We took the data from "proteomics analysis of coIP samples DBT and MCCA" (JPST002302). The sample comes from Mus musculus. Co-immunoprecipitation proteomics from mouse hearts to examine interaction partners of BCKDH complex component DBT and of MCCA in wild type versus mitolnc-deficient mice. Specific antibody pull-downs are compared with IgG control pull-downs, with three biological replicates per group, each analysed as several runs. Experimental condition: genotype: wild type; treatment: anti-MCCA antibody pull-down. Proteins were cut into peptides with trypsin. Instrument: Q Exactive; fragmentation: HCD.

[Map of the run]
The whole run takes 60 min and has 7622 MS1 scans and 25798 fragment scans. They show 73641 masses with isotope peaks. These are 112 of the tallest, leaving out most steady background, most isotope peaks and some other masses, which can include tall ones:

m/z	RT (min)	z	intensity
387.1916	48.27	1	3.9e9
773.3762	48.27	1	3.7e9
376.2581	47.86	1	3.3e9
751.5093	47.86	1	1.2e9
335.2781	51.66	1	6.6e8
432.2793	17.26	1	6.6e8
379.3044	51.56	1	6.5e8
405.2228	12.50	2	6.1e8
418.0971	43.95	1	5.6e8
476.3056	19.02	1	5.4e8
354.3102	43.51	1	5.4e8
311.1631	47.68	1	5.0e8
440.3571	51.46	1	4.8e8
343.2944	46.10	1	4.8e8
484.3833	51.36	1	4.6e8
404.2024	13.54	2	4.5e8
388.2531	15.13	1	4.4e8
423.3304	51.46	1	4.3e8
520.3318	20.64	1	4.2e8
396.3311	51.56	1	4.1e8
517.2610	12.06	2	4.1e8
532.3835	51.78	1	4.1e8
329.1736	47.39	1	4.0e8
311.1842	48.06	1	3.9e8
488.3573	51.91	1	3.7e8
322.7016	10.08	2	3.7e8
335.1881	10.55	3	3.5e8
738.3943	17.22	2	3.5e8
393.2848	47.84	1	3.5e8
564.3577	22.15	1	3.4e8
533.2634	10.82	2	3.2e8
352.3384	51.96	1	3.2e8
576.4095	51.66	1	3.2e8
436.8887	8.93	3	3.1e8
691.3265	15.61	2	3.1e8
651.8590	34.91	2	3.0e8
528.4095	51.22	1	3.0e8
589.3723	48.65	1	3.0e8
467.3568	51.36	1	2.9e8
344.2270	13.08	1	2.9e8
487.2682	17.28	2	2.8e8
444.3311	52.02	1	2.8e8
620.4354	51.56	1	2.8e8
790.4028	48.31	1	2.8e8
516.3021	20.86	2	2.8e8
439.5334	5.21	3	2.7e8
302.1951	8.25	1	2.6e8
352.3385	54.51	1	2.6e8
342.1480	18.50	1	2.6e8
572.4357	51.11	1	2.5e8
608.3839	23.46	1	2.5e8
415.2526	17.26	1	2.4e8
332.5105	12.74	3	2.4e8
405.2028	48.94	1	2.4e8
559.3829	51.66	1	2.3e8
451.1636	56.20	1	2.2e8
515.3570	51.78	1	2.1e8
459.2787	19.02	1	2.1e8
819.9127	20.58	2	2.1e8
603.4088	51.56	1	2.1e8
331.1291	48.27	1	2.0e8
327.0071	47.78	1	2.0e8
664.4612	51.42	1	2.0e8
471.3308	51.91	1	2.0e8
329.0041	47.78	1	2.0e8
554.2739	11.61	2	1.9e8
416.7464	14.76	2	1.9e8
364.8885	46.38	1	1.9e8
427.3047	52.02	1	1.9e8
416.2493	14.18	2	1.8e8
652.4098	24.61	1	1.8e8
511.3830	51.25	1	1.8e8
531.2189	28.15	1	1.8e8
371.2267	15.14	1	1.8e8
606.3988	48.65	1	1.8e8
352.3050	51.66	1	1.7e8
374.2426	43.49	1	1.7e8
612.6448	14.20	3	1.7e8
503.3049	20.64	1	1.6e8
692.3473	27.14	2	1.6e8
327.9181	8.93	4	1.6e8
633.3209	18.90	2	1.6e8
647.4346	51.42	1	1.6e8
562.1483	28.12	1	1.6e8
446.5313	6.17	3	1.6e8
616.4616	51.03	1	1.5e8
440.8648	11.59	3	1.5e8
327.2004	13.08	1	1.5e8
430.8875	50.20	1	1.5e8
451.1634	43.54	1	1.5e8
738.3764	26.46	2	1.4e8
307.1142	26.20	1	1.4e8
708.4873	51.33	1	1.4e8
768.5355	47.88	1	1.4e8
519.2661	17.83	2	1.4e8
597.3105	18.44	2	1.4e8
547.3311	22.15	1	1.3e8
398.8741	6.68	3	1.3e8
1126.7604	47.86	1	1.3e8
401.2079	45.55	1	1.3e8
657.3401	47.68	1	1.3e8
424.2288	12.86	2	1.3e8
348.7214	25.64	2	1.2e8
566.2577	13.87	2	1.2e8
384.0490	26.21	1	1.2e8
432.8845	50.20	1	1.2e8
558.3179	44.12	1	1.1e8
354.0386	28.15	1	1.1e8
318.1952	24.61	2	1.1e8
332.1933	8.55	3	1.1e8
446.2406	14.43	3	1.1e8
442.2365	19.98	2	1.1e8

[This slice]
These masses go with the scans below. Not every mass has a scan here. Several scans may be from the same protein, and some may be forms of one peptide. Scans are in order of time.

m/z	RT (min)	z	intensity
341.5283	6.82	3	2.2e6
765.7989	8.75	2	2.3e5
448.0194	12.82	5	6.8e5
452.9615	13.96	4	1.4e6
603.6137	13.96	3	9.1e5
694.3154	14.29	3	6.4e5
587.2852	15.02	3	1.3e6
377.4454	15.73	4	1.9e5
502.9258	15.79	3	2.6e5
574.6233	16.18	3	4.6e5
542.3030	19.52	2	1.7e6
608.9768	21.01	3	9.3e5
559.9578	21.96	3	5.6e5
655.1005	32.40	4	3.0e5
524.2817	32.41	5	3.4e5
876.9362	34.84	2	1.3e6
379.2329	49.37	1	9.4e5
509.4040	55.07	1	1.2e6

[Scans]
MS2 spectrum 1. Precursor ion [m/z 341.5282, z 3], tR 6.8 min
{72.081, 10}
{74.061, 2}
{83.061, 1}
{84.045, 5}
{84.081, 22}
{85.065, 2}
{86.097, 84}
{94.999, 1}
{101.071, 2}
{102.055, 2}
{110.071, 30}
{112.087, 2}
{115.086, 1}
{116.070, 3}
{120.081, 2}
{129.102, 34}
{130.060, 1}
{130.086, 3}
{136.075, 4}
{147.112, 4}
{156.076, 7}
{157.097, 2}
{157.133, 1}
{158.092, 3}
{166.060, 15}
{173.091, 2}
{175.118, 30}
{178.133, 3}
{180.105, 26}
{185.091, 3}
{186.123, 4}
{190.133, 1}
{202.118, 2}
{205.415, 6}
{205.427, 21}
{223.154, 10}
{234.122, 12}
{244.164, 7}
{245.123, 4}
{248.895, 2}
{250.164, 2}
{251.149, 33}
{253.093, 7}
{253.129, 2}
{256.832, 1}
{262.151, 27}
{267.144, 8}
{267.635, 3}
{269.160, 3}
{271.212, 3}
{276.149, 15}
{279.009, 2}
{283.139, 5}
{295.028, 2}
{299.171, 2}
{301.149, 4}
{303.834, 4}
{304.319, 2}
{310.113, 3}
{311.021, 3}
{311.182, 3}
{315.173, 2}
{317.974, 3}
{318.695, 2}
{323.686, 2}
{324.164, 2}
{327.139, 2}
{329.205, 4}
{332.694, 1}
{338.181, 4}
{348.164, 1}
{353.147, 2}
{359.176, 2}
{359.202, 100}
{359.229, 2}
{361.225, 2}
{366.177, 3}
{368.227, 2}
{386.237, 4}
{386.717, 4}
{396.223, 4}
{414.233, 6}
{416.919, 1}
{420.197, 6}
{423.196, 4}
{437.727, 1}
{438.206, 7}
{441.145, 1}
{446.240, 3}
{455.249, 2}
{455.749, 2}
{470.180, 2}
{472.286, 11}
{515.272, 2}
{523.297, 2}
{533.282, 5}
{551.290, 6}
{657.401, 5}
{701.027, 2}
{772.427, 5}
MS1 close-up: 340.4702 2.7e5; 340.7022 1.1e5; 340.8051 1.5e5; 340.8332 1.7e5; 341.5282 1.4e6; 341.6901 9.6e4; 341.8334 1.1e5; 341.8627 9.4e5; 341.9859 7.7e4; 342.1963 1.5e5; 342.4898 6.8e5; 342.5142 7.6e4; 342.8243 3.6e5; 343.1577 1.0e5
Putative peptide: KLGDHLPSR 0.98
From: Patatin-like phospholipase domain-containing protein 2 (Pnpla2, Q8BJ56)
Ion assignments:
imm(K-NH3)	84.081
imm(L/I)	86.097
imm(H)	110.071
imm(R-NH3)	112.087
int PS-CO	157.097
y1-NH3	158.092
y1	175.118
y3 2+	180.105
int PS	185.091
int HL-CO	223.154
y2-NH3	245.123
int HL	251.149
int DH	253.093
y2	262.151
b5-H2O 2+	267.144
b5-NH3 2+	267.635
a3	271.212
b5 2+	276.149
int GDH	310.113
b6-H2O 2+	323.686
b6 2+	332.694
y3	359.202
int DHL	366.177
a4	386.237
b4-H2O	396.223
b4	414.233
int LGDH	423.196
y4	472.286
a5	523.297
b5-H2O	533.282
b5	551.290

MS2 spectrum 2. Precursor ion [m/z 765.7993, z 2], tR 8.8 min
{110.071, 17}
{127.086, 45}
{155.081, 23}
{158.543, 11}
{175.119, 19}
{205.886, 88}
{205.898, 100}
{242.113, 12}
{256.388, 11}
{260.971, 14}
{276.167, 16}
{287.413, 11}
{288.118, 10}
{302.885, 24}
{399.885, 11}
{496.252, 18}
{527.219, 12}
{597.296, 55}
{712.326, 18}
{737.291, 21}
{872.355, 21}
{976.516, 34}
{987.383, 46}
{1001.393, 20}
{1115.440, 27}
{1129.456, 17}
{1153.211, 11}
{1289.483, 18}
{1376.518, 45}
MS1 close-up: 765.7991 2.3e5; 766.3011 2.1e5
Putative peptide: GPSC[Propionamide]QDC[Carbamidomethyl]DTGYTR 0.90
From: Basement membrane-specific heparan sulfate proteoglycan core protein (Hspg2, Q05793)
Ion assignments:
a2	127.086
b2	155.081
y1	175.119
b3	242.113
y2	276.167
y4	496.252
y5	597.296
y6	712.326
y12 2+	737.291
y7	872.355
y8	987.383
y9	1115.440
y10	1289.483
y11	1376.518

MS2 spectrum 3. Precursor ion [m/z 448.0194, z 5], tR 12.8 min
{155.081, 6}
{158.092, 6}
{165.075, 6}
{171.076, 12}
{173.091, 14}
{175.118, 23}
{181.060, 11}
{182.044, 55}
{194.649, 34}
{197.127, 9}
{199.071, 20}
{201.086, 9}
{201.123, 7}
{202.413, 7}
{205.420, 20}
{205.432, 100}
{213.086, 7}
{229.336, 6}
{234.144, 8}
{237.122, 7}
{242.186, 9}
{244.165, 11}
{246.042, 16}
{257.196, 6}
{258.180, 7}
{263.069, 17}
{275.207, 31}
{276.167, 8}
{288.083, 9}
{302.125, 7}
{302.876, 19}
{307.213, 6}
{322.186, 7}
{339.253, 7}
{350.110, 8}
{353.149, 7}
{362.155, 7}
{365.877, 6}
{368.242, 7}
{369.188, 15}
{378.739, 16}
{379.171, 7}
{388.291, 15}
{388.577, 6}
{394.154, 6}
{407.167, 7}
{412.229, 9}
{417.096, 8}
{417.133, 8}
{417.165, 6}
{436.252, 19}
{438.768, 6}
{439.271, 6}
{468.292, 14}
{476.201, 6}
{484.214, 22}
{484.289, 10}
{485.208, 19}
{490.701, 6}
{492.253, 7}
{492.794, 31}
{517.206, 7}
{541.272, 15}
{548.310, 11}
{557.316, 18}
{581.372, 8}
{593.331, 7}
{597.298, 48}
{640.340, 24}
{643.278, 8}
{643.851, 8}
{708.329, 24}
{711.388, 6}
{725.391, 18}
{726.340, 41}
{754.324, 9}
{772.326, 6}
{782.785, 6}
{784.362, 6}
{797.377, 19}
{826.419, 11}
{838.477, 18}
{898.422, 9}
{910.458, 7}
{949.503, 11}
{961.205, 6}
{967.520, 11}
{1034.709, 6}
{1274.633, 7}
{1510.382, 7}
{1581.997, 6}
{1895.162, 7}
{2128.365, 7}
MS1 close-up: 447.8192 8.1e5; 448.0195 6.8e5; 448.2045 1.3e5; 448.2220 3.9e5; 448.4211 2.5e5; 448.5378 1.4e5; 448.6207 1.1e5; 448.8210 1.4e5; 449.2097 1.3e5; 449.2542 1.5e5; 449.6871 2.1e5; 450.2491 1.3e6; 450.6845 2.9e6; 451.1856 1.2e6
Putative peptide: DM[Oxidation]QGTHTYTAELDRPDIKK with an M+1 precursor 0.90
From: Nebulette (Nebl, B7ZCI2)
Ion assignments:
y3 2+	194.649
b2-CH4SO	199.071
y2-H2O	257.196
y2-NH3	258.180
b2	263.069
y2	275.207
y6 2+	378.739
y3	388.291
b7 2+	394.154
y7 2+	436.252
y8 2+	492.794
b9-H2O 2+	517.206
y9-H2O 2+	548.310
y9 2+	557.316

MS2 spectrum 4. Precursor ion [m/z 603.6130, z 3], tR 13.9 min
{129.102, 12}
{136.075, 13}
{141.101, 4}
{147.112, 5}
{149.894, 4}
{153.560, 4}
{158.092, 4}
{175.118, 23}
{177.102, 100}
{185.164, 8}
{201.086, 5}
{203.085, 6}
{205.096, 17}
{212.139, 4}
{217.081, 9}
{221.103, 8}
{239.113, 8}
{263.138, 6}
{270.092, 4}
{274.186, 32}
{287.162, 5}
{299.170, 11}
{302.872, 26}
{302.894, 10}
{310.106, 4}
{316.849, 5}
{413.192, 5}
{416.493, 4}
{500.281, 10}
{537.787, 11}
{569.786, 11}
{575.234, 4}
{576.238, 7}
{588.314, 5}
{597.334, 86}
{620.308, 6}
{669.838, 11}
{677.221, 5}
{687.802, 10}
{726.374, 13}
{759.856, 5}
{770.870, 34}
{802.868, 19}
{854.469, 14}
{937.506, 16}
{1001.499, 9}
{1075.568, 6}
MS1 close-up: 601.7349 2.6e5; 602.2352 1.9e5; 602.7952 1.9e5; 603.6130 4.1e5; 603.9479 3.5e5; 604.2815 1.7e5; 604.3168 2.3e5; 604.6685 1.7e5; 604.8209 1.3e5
Putative peptide: GFSDYTHM[Oxidation]KEPPEVR 0.99
From: Nebulette (Nebl, B7ZCI2)
Ion assignments:
imm(Y)	136.075
y1-NH3	158.092
y1	175.118
a2	177.102
b2	205.096
int TH-H2O	221.103
int TH	239.113
y2	274.186
y5 2+	299.170
int HM[Oxidation]K	413.192
y4	500.281
y9-CH4SO 2+	537.787
y9 2+	569.786
y5	597.334
y10 2+	620.308
y6	726.374
y13-CH4SO 2+	770.870
y13 2+	802.868
y7	854.469
y8-CH4SO	937.506
y8	1001.499

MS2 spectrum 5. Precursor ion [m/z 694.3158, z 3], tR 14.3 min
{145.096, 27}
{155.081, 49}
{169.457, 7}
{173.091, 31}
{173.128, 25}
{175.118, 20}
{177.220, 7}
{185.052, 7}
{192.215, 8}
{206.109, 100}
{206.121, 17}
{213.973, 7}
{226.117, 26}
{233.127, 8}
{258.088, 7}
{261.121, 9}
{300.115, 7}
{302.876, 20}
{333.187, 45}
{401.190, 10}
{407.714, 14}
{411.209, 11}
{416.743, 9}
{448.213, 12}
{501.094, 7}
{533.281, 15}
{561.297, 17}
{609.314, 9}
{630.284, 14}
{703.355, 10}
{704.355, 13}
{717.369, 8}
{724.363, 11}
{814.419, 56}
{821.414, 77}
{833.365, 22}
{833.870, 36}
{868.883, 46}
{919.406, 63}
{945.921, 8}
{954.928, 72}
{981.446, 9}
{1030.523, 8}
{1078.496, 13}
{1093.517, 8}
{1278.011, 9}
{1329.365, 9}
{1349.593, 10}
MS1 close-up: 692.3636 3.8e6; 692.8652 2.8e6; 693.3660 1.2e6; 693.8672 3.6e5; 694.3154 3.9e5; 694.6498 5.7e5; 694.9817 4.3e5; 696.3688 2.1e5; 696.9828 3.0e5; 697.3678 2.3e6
Putative peptide: ATATAC[Carbamidomethyl]RPC[Propionamide]PC[Carbamidomethyl]PYIDASR 0.75; or something else 0.25
From: Basement membrane-specific heparan sulfate proteoglycan core protein (Hspg2, Q05793), if the peptide is right
Ion assignments:
a2	145.096
b2-H2O	155.081
b2	173.091
y1	175.118
b3-H2O	226.117
int PY-CO	233.127
int PC[Carbamidomethyl]	258.088
int PY	261.121
y3	333.187
y7 2+	411.209
y4	448.213
y5	561.297
y6	724.363
y7	821.414
y13 2+	833.365
y13 2+ M+1	833.870
y14 2+	868.883
y15 2+	919.406
y16-H2O 2+	945.921
y16 2+	954.928
y8	981.446
y9	1078.496
y11	1349.593

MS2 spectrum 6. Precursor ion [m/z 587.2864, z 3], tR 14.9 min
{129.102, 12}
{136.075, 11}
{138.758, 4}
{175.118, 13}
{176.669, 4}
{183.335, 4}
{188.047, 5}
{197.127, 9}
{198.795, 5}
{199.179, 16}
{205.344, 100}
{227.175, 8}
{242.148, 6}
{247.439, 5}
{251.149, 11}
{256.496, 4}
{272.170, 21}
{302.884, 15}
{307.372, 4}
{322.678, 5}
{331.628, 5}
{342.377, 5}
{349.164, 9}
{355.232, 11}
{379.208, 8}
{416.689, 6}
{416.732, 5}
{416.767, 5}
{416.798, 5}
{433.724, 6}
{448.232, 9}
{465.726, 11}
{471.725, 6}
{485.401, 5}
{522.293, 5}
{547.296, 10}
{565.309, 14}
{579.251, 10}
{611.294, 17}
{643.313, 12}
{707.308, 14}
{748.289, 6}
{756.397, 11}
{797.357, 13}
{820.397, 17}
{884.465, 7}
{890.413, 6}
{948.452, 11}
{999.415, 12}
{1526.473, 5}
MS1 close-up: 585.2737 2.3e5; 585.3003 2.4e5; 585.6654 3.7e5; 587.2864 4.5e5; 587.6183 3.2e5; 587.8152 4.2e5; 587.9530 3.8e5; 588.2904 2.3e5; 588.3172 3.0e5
Putative peptide: LHQVSPVDSGEYVC[Propionamide]R 0.90
From: a variant or close relative of Basement membrane-specific heparan sulfate proteoglycan core protein (Hspg2, Q05793)
Ion assignments:
imm(Y)	136.075
y1	175.118
b2	251.149
b6-H2O 2+	322.678
y2	349.164
b3	379.208
y3	448.232
b5-H2O	547.296
b5	565.309
y4	611.294
y6	797.357
y8	999.415

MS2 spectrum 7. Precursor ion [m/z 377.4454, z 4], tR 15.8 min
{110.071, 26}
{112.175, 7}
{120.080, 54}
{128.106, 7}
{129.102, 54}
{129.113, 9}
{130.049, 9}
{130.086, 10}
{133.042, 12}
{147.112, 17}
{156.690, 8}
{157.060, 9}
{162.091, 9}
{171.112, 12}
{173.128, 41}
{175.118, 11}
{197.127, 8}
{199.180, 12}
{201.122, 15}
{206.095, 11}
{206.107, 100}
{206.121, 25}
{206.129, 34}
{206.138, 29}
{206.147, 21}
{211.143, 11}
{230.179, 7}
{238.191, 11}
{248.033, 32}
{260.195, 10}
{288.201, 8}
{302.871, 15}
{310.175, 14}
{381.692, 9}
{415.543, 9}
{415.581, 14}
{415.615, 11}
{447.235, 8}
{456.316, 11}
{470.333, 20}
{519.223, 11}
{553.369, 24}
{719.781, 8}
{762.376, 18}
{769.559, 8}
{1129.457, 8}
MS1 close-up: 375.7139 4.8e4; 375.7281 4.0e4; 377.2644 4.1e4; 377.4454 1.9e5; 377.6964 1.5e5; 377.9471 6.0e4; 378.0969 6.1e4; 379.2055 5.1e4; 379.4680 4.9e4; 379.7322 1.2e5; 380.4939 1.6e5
Putative peptide: KC[Carbamidomethyl]TELISDIHYK 0.90
From: Nebulette (Nebl, B7ZCI2)
Ion assignments:
imm(H)	110.071
y1-H2O	129.102
y1-NH3	130.086
imm(C(cam))	133.042
y1	147.112
y2	310.175
y6 2+	381.692
y3	447.235
b4	519.223
y6	762.376

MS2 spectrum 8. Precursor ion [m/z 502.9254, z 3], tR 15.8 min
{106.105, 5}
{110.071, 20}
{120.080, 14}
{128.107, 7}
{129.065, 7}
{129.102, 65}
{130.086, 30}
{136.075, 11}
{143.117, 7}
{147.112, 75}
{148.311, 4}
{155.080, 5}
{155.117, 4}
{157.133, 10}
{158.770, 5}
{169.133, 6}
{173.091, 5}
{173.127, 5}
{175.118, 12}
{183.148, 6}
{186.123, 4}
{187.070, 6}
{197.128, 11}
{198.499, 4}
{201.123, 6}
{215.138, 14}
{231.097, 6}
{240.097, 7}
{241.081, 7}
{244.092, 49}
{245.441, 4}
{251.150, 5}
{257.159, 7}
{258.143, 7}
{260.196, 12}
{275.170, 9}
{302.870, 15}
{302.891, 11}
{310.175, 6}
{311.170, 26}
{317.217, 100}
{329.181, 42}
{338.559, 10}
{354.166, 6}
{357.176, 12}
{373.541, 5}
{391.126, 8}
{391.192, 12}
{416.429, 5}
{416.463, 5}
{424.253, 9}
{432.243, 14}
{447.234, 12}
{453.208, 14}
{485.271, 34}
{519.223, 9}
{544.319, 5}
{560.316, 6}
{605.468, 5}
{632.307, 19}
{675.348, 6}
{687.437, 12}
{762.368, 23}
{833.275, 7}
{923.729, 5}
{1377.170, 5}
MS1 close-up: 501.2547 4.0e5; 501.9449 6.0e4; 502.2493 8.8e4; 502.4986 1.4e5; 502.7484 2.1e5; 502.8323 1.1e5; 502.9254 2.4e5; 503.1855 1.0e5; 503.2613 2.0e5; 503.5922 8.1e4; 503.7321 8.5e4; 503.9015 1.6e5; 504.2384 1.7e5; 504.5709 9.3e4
The same neutral mass as scan 7, at another charge and at about the same time. Recurring here: that scan's b4, y1, y2, y3 and y6.
Putative peptide: KC[Carbamidomethyl]TELISDIHYK 0.99
From: Nebulette (Nebl, B7ZCI2)
Ion assignments:
imm(H)	110.071
y1-H2O	129.102
y1-NH3	130.086
imm(Y)	136.075
y1	147.112
y2	310.175
int C[Carbamidomethyl]TE	391.126
y3	447.234
int SDIH	453.208
b4	519.223
y4	560.316
b5	632.307
y5	675.348
y6	762.368

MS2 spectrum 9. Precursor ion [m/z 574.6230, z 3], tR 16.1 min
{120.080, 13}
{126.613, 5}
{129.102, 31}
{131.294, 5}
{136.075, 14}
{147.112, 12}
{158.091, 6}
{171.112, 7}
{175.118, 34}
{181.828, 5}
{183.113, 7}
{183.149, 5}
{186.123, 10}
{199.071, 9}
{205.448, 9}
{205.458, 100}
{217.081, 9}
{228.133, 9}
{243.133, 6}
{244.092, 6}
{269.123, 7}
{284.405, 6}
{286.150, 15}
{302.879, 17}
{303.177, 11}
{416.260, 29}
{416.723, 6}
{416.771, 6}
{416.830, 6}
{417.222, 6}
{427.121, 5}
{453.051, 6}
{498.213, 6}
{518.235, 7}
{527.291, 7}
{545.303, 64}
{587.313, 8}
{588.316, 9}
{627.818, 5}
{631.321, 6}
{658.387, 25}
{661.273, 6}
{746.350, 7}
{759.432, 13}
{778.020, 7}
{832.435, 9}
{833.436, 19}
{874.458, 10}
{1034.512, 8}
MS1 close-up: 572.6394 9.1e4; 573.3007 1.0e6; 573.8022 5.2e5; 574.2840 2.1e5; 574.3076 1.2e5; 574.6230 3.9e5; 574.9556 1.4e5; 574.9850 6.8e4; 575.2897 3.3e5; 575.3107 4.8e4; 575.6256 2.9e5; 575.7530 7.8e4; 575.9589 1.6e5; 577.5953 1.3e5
Putative peptide: GKGM[Oxidation]QIDTDTLEIQR with an M+1 precursor 0.99
From: Nebulette (Nebl, B7ZCI2)
Ion assignments:
y1-NH3	158.091
y1	175.118
b2	186.123
y2-NH3	286.150
y2	303.177
y3	416.260
b5	518.235
y4-H2O	527.291
y4	545.303
b6	631.321
y5	658.387
b7	746.350
y6	759.432
y7	874.458

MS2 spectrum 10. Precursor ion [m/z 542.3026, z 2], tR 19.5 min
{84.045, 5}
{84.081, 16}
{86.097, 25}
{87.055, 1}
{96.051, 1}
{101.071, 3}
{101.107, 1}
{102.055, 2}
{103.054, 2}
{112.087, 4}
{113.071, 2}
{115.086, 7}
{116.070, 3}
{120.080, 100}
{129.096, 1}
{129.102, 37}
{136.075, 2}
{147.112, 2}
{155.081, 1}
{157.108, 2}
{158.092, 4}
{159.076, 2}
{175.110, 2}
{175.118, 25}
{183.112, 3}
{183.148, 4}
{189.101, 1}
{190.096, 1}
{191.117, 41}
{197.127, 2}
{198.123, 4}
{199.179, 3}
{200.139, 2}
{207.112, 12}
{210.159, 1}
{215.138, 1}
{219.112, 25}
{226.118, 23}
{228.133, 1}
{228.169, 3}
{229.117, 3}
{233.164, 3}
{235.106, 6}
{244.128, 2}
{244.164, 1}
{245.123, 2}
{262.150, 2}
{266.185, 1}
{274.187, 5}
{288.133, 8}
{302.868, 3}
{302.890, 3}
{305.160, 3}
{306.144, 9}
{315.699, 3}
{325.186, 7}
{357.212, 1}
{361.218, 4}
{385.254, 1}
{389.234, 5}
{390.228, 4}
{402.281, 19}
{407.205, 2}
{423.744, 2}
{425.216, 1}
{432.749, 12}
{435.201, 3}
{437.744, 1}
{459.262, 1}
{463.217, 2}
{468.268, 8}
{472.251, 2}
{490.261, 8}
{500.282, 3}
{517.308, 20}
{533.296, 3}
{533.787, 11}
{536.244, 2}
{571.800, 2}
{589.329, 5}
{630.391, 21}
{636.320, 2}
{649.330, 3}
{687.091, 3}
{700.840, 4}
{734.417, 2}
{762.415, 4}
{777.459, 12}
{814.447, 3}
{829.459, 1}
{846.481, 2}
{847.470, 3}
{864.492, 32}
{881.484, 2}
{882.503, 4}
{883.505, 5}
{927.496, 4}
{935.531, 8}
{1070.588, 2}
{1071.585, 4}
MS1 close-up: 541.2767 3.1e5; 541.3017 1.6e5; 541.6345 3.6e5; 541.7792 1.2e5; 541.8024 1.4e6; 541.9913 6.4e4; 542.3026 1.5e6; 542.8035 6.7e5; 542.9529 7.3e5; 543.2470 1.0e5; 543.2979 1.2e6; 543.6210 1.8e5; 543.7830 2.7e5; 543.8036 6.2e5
Putative peptide: FASFIDKVR with an M+1 precursor 0.90
From: Keratin, type II cytoskeletal 1 (KRT1, P04264, Homo sapiens) (or a close relative), a common contaminant
Ion assignments:
imm(K-NH3)	84.081
imm(L/I)	86.097
imm(K)	101.107
imm(R-NH3)	112.087
imm(F)	120.080
y1-H2O	157.108
y1-NH3	158.092
int AS	159.076
y1	175.118
a2	191.117
int SF-CO	207.112
b2	219.112
int KV	228.169
int ID	229.117
int SF	235.106
int DK	244.128
y2	274.187
b3-H2O	288.133
b3	306.144
y5 2+	315.699
int IDK	357.212
y3-NH3	385.254
y6 2+	389.234
y3	402.281
y7-H2O 2+	423.744
y7 2+	432.749
b4-H2O	435.201
y8-H2O 2+	459.262
int SFID	463.217
y8 2+	468.268
y4-NH3	500.282
y4	517.308
y5	630.391
y6	777.459
y7-H2O	846.481
y7-NH3	847.470
y7	864.492
y8	935.531
Likely co-fragmented peptide: RSYEIIFR [z=2] - b3 407.205, b4 536.244, b5 649.330, b6 762.415, y7 927.496

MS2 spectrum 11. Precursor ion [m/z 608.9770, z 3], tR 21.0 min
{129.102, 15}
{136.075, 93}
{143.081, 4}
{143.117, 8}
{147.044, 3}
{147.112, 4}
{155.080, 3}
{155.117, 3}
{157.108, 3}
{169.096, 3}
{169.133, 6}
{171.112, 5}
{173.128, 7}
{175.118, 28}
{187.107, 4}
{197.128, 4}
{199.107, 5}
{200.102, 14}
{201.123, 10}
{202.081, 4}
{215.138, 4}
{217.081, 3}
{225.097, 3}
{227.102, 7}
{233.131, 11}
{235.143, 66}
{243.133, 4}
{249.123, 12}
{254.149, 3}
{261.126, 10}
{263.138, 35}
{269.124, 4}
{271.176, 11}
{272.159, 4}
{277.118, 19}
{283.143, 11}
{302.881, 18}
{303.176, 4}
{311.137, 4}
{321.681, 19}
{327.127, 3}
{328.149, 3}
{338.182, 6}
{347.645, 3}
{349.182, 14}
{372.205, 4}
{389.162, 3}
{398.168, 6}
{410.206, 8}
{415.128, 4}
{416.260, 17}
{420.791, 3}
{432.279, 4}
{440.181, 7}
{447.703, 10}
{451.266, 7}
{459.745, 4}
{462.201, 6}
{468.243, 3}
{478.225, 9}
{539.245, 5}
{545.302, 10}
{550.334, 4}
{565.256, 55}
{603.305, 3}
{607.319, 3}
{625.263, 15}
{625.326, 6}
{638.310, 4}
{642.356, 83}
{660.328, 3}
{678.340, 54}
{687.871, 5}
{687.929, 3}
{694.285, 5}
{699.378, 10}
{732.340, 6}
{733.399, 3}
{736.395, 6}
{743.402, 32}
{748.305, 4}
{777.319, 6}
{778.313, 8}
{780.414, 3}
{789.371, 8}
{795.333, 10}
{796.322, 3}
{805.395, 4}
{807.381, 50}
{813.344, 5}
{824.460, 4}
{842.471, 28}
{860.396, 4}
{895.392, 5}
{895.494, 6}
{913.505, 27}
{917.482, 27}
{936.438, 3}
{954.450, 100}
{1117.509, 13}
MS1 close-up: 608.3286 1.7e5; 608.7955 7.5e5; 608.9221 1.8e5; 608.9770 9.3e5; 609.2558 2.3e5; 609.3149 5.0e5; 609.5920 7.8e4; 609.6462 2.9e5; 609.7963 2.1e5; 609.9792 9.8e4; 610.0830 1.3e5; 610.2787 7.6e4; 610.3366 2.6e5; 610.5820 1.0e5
Putative peptide: M[Oxidation]LSNYSTVAVTPEIQR 0.99
From: Nebulette (Nebl, B7ZCI2)
Ion assignments:
imm(Y)	136.075
y1-H2O	157.108
y1	175.118
b2-CH4SO	197.128
a2	233.131
int TVA-H2O	254.149
b2	261.126
int TVA	272.159
y2	303.176
y5 2+	321.681
int TPE	328.149
y6 2+	372.205
y3	416.260
b4	462.201
int PEIQ	468.243
int LSNY	478.225
y4	545.302
precursor-NH3 3+	603.305
b5	625.263
y5-NH3	625.326
y5	642.356
b6-H2O	694.285
y6	743.402
b7-H2O	795.333
b7-NH3	796.322
b7	813.344
y7-H2O	824.460
y7	842.471
y8-H2O	895.494
y8	913.505

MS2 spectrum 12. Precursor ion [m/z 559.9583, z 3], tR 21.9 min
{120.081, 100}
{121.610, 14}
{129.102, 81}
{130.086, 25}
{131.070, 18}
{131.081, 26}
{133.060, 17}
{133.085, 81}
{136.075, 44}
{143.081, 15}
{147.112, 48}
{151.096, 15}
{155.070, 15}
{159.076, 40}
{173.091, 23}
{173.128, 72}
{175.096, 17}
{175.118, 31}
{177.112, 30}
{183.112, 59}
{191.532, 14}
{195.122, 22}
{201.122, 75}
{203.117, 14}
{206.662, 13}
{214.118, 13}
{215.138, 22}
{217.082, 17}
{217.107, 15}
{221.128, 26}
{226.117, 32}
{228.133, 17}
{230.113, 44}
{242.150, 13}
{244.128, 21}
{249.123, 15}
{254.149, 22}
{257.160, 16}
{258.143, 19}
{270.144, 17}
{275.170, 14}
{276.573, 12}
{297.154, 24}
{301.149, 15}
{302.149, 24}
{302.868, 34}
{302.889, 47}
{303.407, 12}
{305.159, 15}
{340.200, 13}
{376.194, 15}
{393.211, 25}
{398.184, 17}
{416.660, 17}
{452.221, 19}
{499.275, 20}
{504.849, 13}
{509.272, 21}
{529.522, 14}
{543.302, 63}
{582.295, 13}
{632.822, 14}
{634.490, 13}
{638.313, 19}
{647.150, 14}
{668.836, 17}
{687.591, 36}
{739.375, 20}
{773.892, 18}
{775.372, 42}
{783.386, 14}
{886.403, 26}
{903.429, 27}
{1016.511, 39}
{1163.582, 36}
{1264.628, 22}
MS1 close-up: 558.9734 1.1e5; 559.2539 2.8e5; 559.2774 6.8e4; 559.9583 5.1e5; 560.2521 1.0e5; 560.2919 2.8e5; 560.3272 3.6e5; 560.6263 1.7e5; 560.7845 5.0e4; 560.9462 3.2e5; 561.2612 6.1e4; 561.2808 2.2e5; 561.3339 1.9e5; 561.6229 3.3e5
Putative peptide: ISAAATFIQHESFQK 0.99
From: Plakophilin-2 (Pkp2, Q9CQ73)
Ion assignments:
imm(F)	120.081
y1-H2O	129.102
y1-NH3	130.086
y1	147.112
a2	173.128
b2-H2O	183.112
b2	201.122
int AAA	214.118
int AAT-H2O	226.117
int SAA	230.113
int AAT	244.128
b3-H2O	254.149
y2-H2O	257.160
y2-NH3	258.143
y2	275.170
int SAAA	301.149
y7 2+	452.221
y4	509.272
y9 2+	582.295
y10 2+	632.822
y5	638.313
y13 2+	739.375
y14-H2O 2+	773.892
y6	775.372
y7-NH3	886.403
y7	903.429
y8	1016.511
y9	1163.582
y10	1264.628

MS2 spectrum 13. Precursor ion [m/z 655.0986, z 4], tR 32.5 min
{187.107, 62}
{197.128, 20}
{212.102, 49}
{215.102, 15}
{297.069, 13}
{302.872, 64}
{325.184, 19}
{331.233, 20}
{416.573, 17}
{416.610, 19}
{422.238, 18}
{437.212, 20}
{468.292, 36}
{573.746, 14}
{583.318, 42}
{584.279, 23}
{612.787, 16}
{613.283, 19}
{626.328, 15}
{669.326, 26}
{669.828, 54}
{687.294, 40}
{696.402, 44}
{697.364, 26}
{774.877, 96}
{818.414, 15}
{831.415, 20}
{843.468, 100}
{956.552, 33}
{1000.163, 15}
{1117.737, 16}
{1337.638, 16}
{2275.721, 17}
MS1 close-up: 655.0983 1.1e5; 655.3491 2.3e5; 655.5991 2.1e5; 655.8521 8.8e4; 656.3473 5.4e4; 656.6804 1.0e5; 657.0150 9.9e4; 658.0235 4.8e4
Putative peptide: DVQAM[Oxidation]HKPVSDLPNLLFLDHALK 0.90
From: Nebulette (Nebl, B7ZCI2)
Ion assignments:
a2	187.107
int PV	197.128
int PN	212.102
b2	215.102
int LPN	325.184
y3	331.233
y7 2+	422.238
int LDHA	437.212
y4	468.292
y5	583.318
b11 2+	612.787
b12 2+	669.326
y6	696.402
b14 2+	774.877
b15 2+	831.415
y7	843.468
y8	956.552
b12	1337.638

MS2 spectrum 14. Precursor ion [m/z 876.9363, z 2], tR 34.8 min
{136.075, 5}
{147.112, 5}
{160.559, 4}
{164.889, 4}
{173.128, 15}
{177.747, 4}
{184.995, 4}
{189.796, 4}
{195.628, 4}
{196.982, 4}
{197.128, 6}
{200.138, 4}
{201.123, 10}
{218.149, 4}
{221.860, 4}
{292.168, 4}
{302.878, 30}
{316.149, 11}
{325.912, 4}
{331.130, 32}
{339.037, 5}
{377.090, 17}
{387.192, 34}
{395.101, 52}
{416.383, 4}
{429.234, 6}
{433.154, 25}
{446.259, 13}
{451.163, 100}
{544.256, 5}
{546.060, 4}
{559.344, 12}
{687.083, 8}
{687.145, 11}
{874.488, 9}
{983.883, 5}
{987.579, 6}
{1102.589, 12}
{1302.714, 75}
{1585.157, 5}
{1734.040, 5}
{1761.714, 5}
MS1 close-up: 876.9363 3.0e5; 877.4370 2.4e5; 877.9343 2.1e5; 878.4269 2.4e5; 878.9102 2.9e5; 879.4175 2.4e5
Putative peptide: no peptide assigned

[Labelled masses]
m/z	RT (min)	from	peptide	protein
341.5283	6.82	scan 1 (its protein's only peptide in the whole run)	KLGDHLPSR	Pnpla2 (rests on one peptide)
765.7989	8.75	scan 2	GPSC[Propionamide]QDC[Carbamidomethyl]DTGYTR	Hspg2
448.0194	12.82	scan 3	DM[Oxidation]QGTHTYTAELDRPDIKK with an M+1 precursor	Nebl
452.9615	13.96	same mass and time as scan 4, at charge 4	GFSDYTHM[Oxidation]KEPPEVR	Nebl
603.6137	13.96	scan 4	GFSDYTHM[Oxidation]KEPPEVR	Nebl
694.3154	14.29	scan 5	ATATAC[Carbamidomethyl]RPC[Propionamide]PC[Carbamidomethyl]PYIDASR (uncertain)	Hspg2, if the peptide is right
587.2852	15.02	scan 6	LHQVSPVDSGEYVC[Propionamide]R	a variant or close relative of Hspg2
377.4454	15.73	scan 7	KC[Carbamidomethyl]TELISDIHYK	Nebl
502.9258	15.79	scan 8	KC[Carbamidomethyl]TELISDIHYK	Nebl
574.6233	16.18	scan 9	GKGM[Oxidation]QIDTDTLEIQR with an M+1 precursor	Nebl
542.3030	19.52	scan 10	FASFIDKVR with an M+1 precursor	KRT1 of Homo sapiens (or a close relative), a contaminant
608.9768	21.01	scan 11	M[Oxidation]LSNYSTVAVTPEIQR	Nebl
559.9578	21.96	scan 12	ISAAATFIQHESFQK	Pkp2
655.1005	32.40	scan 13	DVQAM[Oxidation]HKPVSDLPNLLFLDHALK	Nebl
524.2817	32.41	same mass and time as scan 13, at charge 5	DVQAM[Oxidation]HKPVSDLPNLLFLDHALK	Nebl
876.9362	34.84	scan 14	unknown	-
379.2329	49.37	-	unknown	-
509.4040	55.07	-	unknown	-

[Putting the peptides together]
- Scans 2 and 6: 2 peptides of Basement membrane-specific heparan sulfate proteoglycan core protein (Hspg2, Q05793) or of its close relatives. Scan 5 may belong here too.
- Scans 3, 4, 7, 8, 9, 11 and 13: 6 peptides of Nebulette (Nebl, B7ZCI2). These scans cover residues 44-55, 135-149, 166-184, 272-294, 459-473 and 567-582 of its 1014 residues.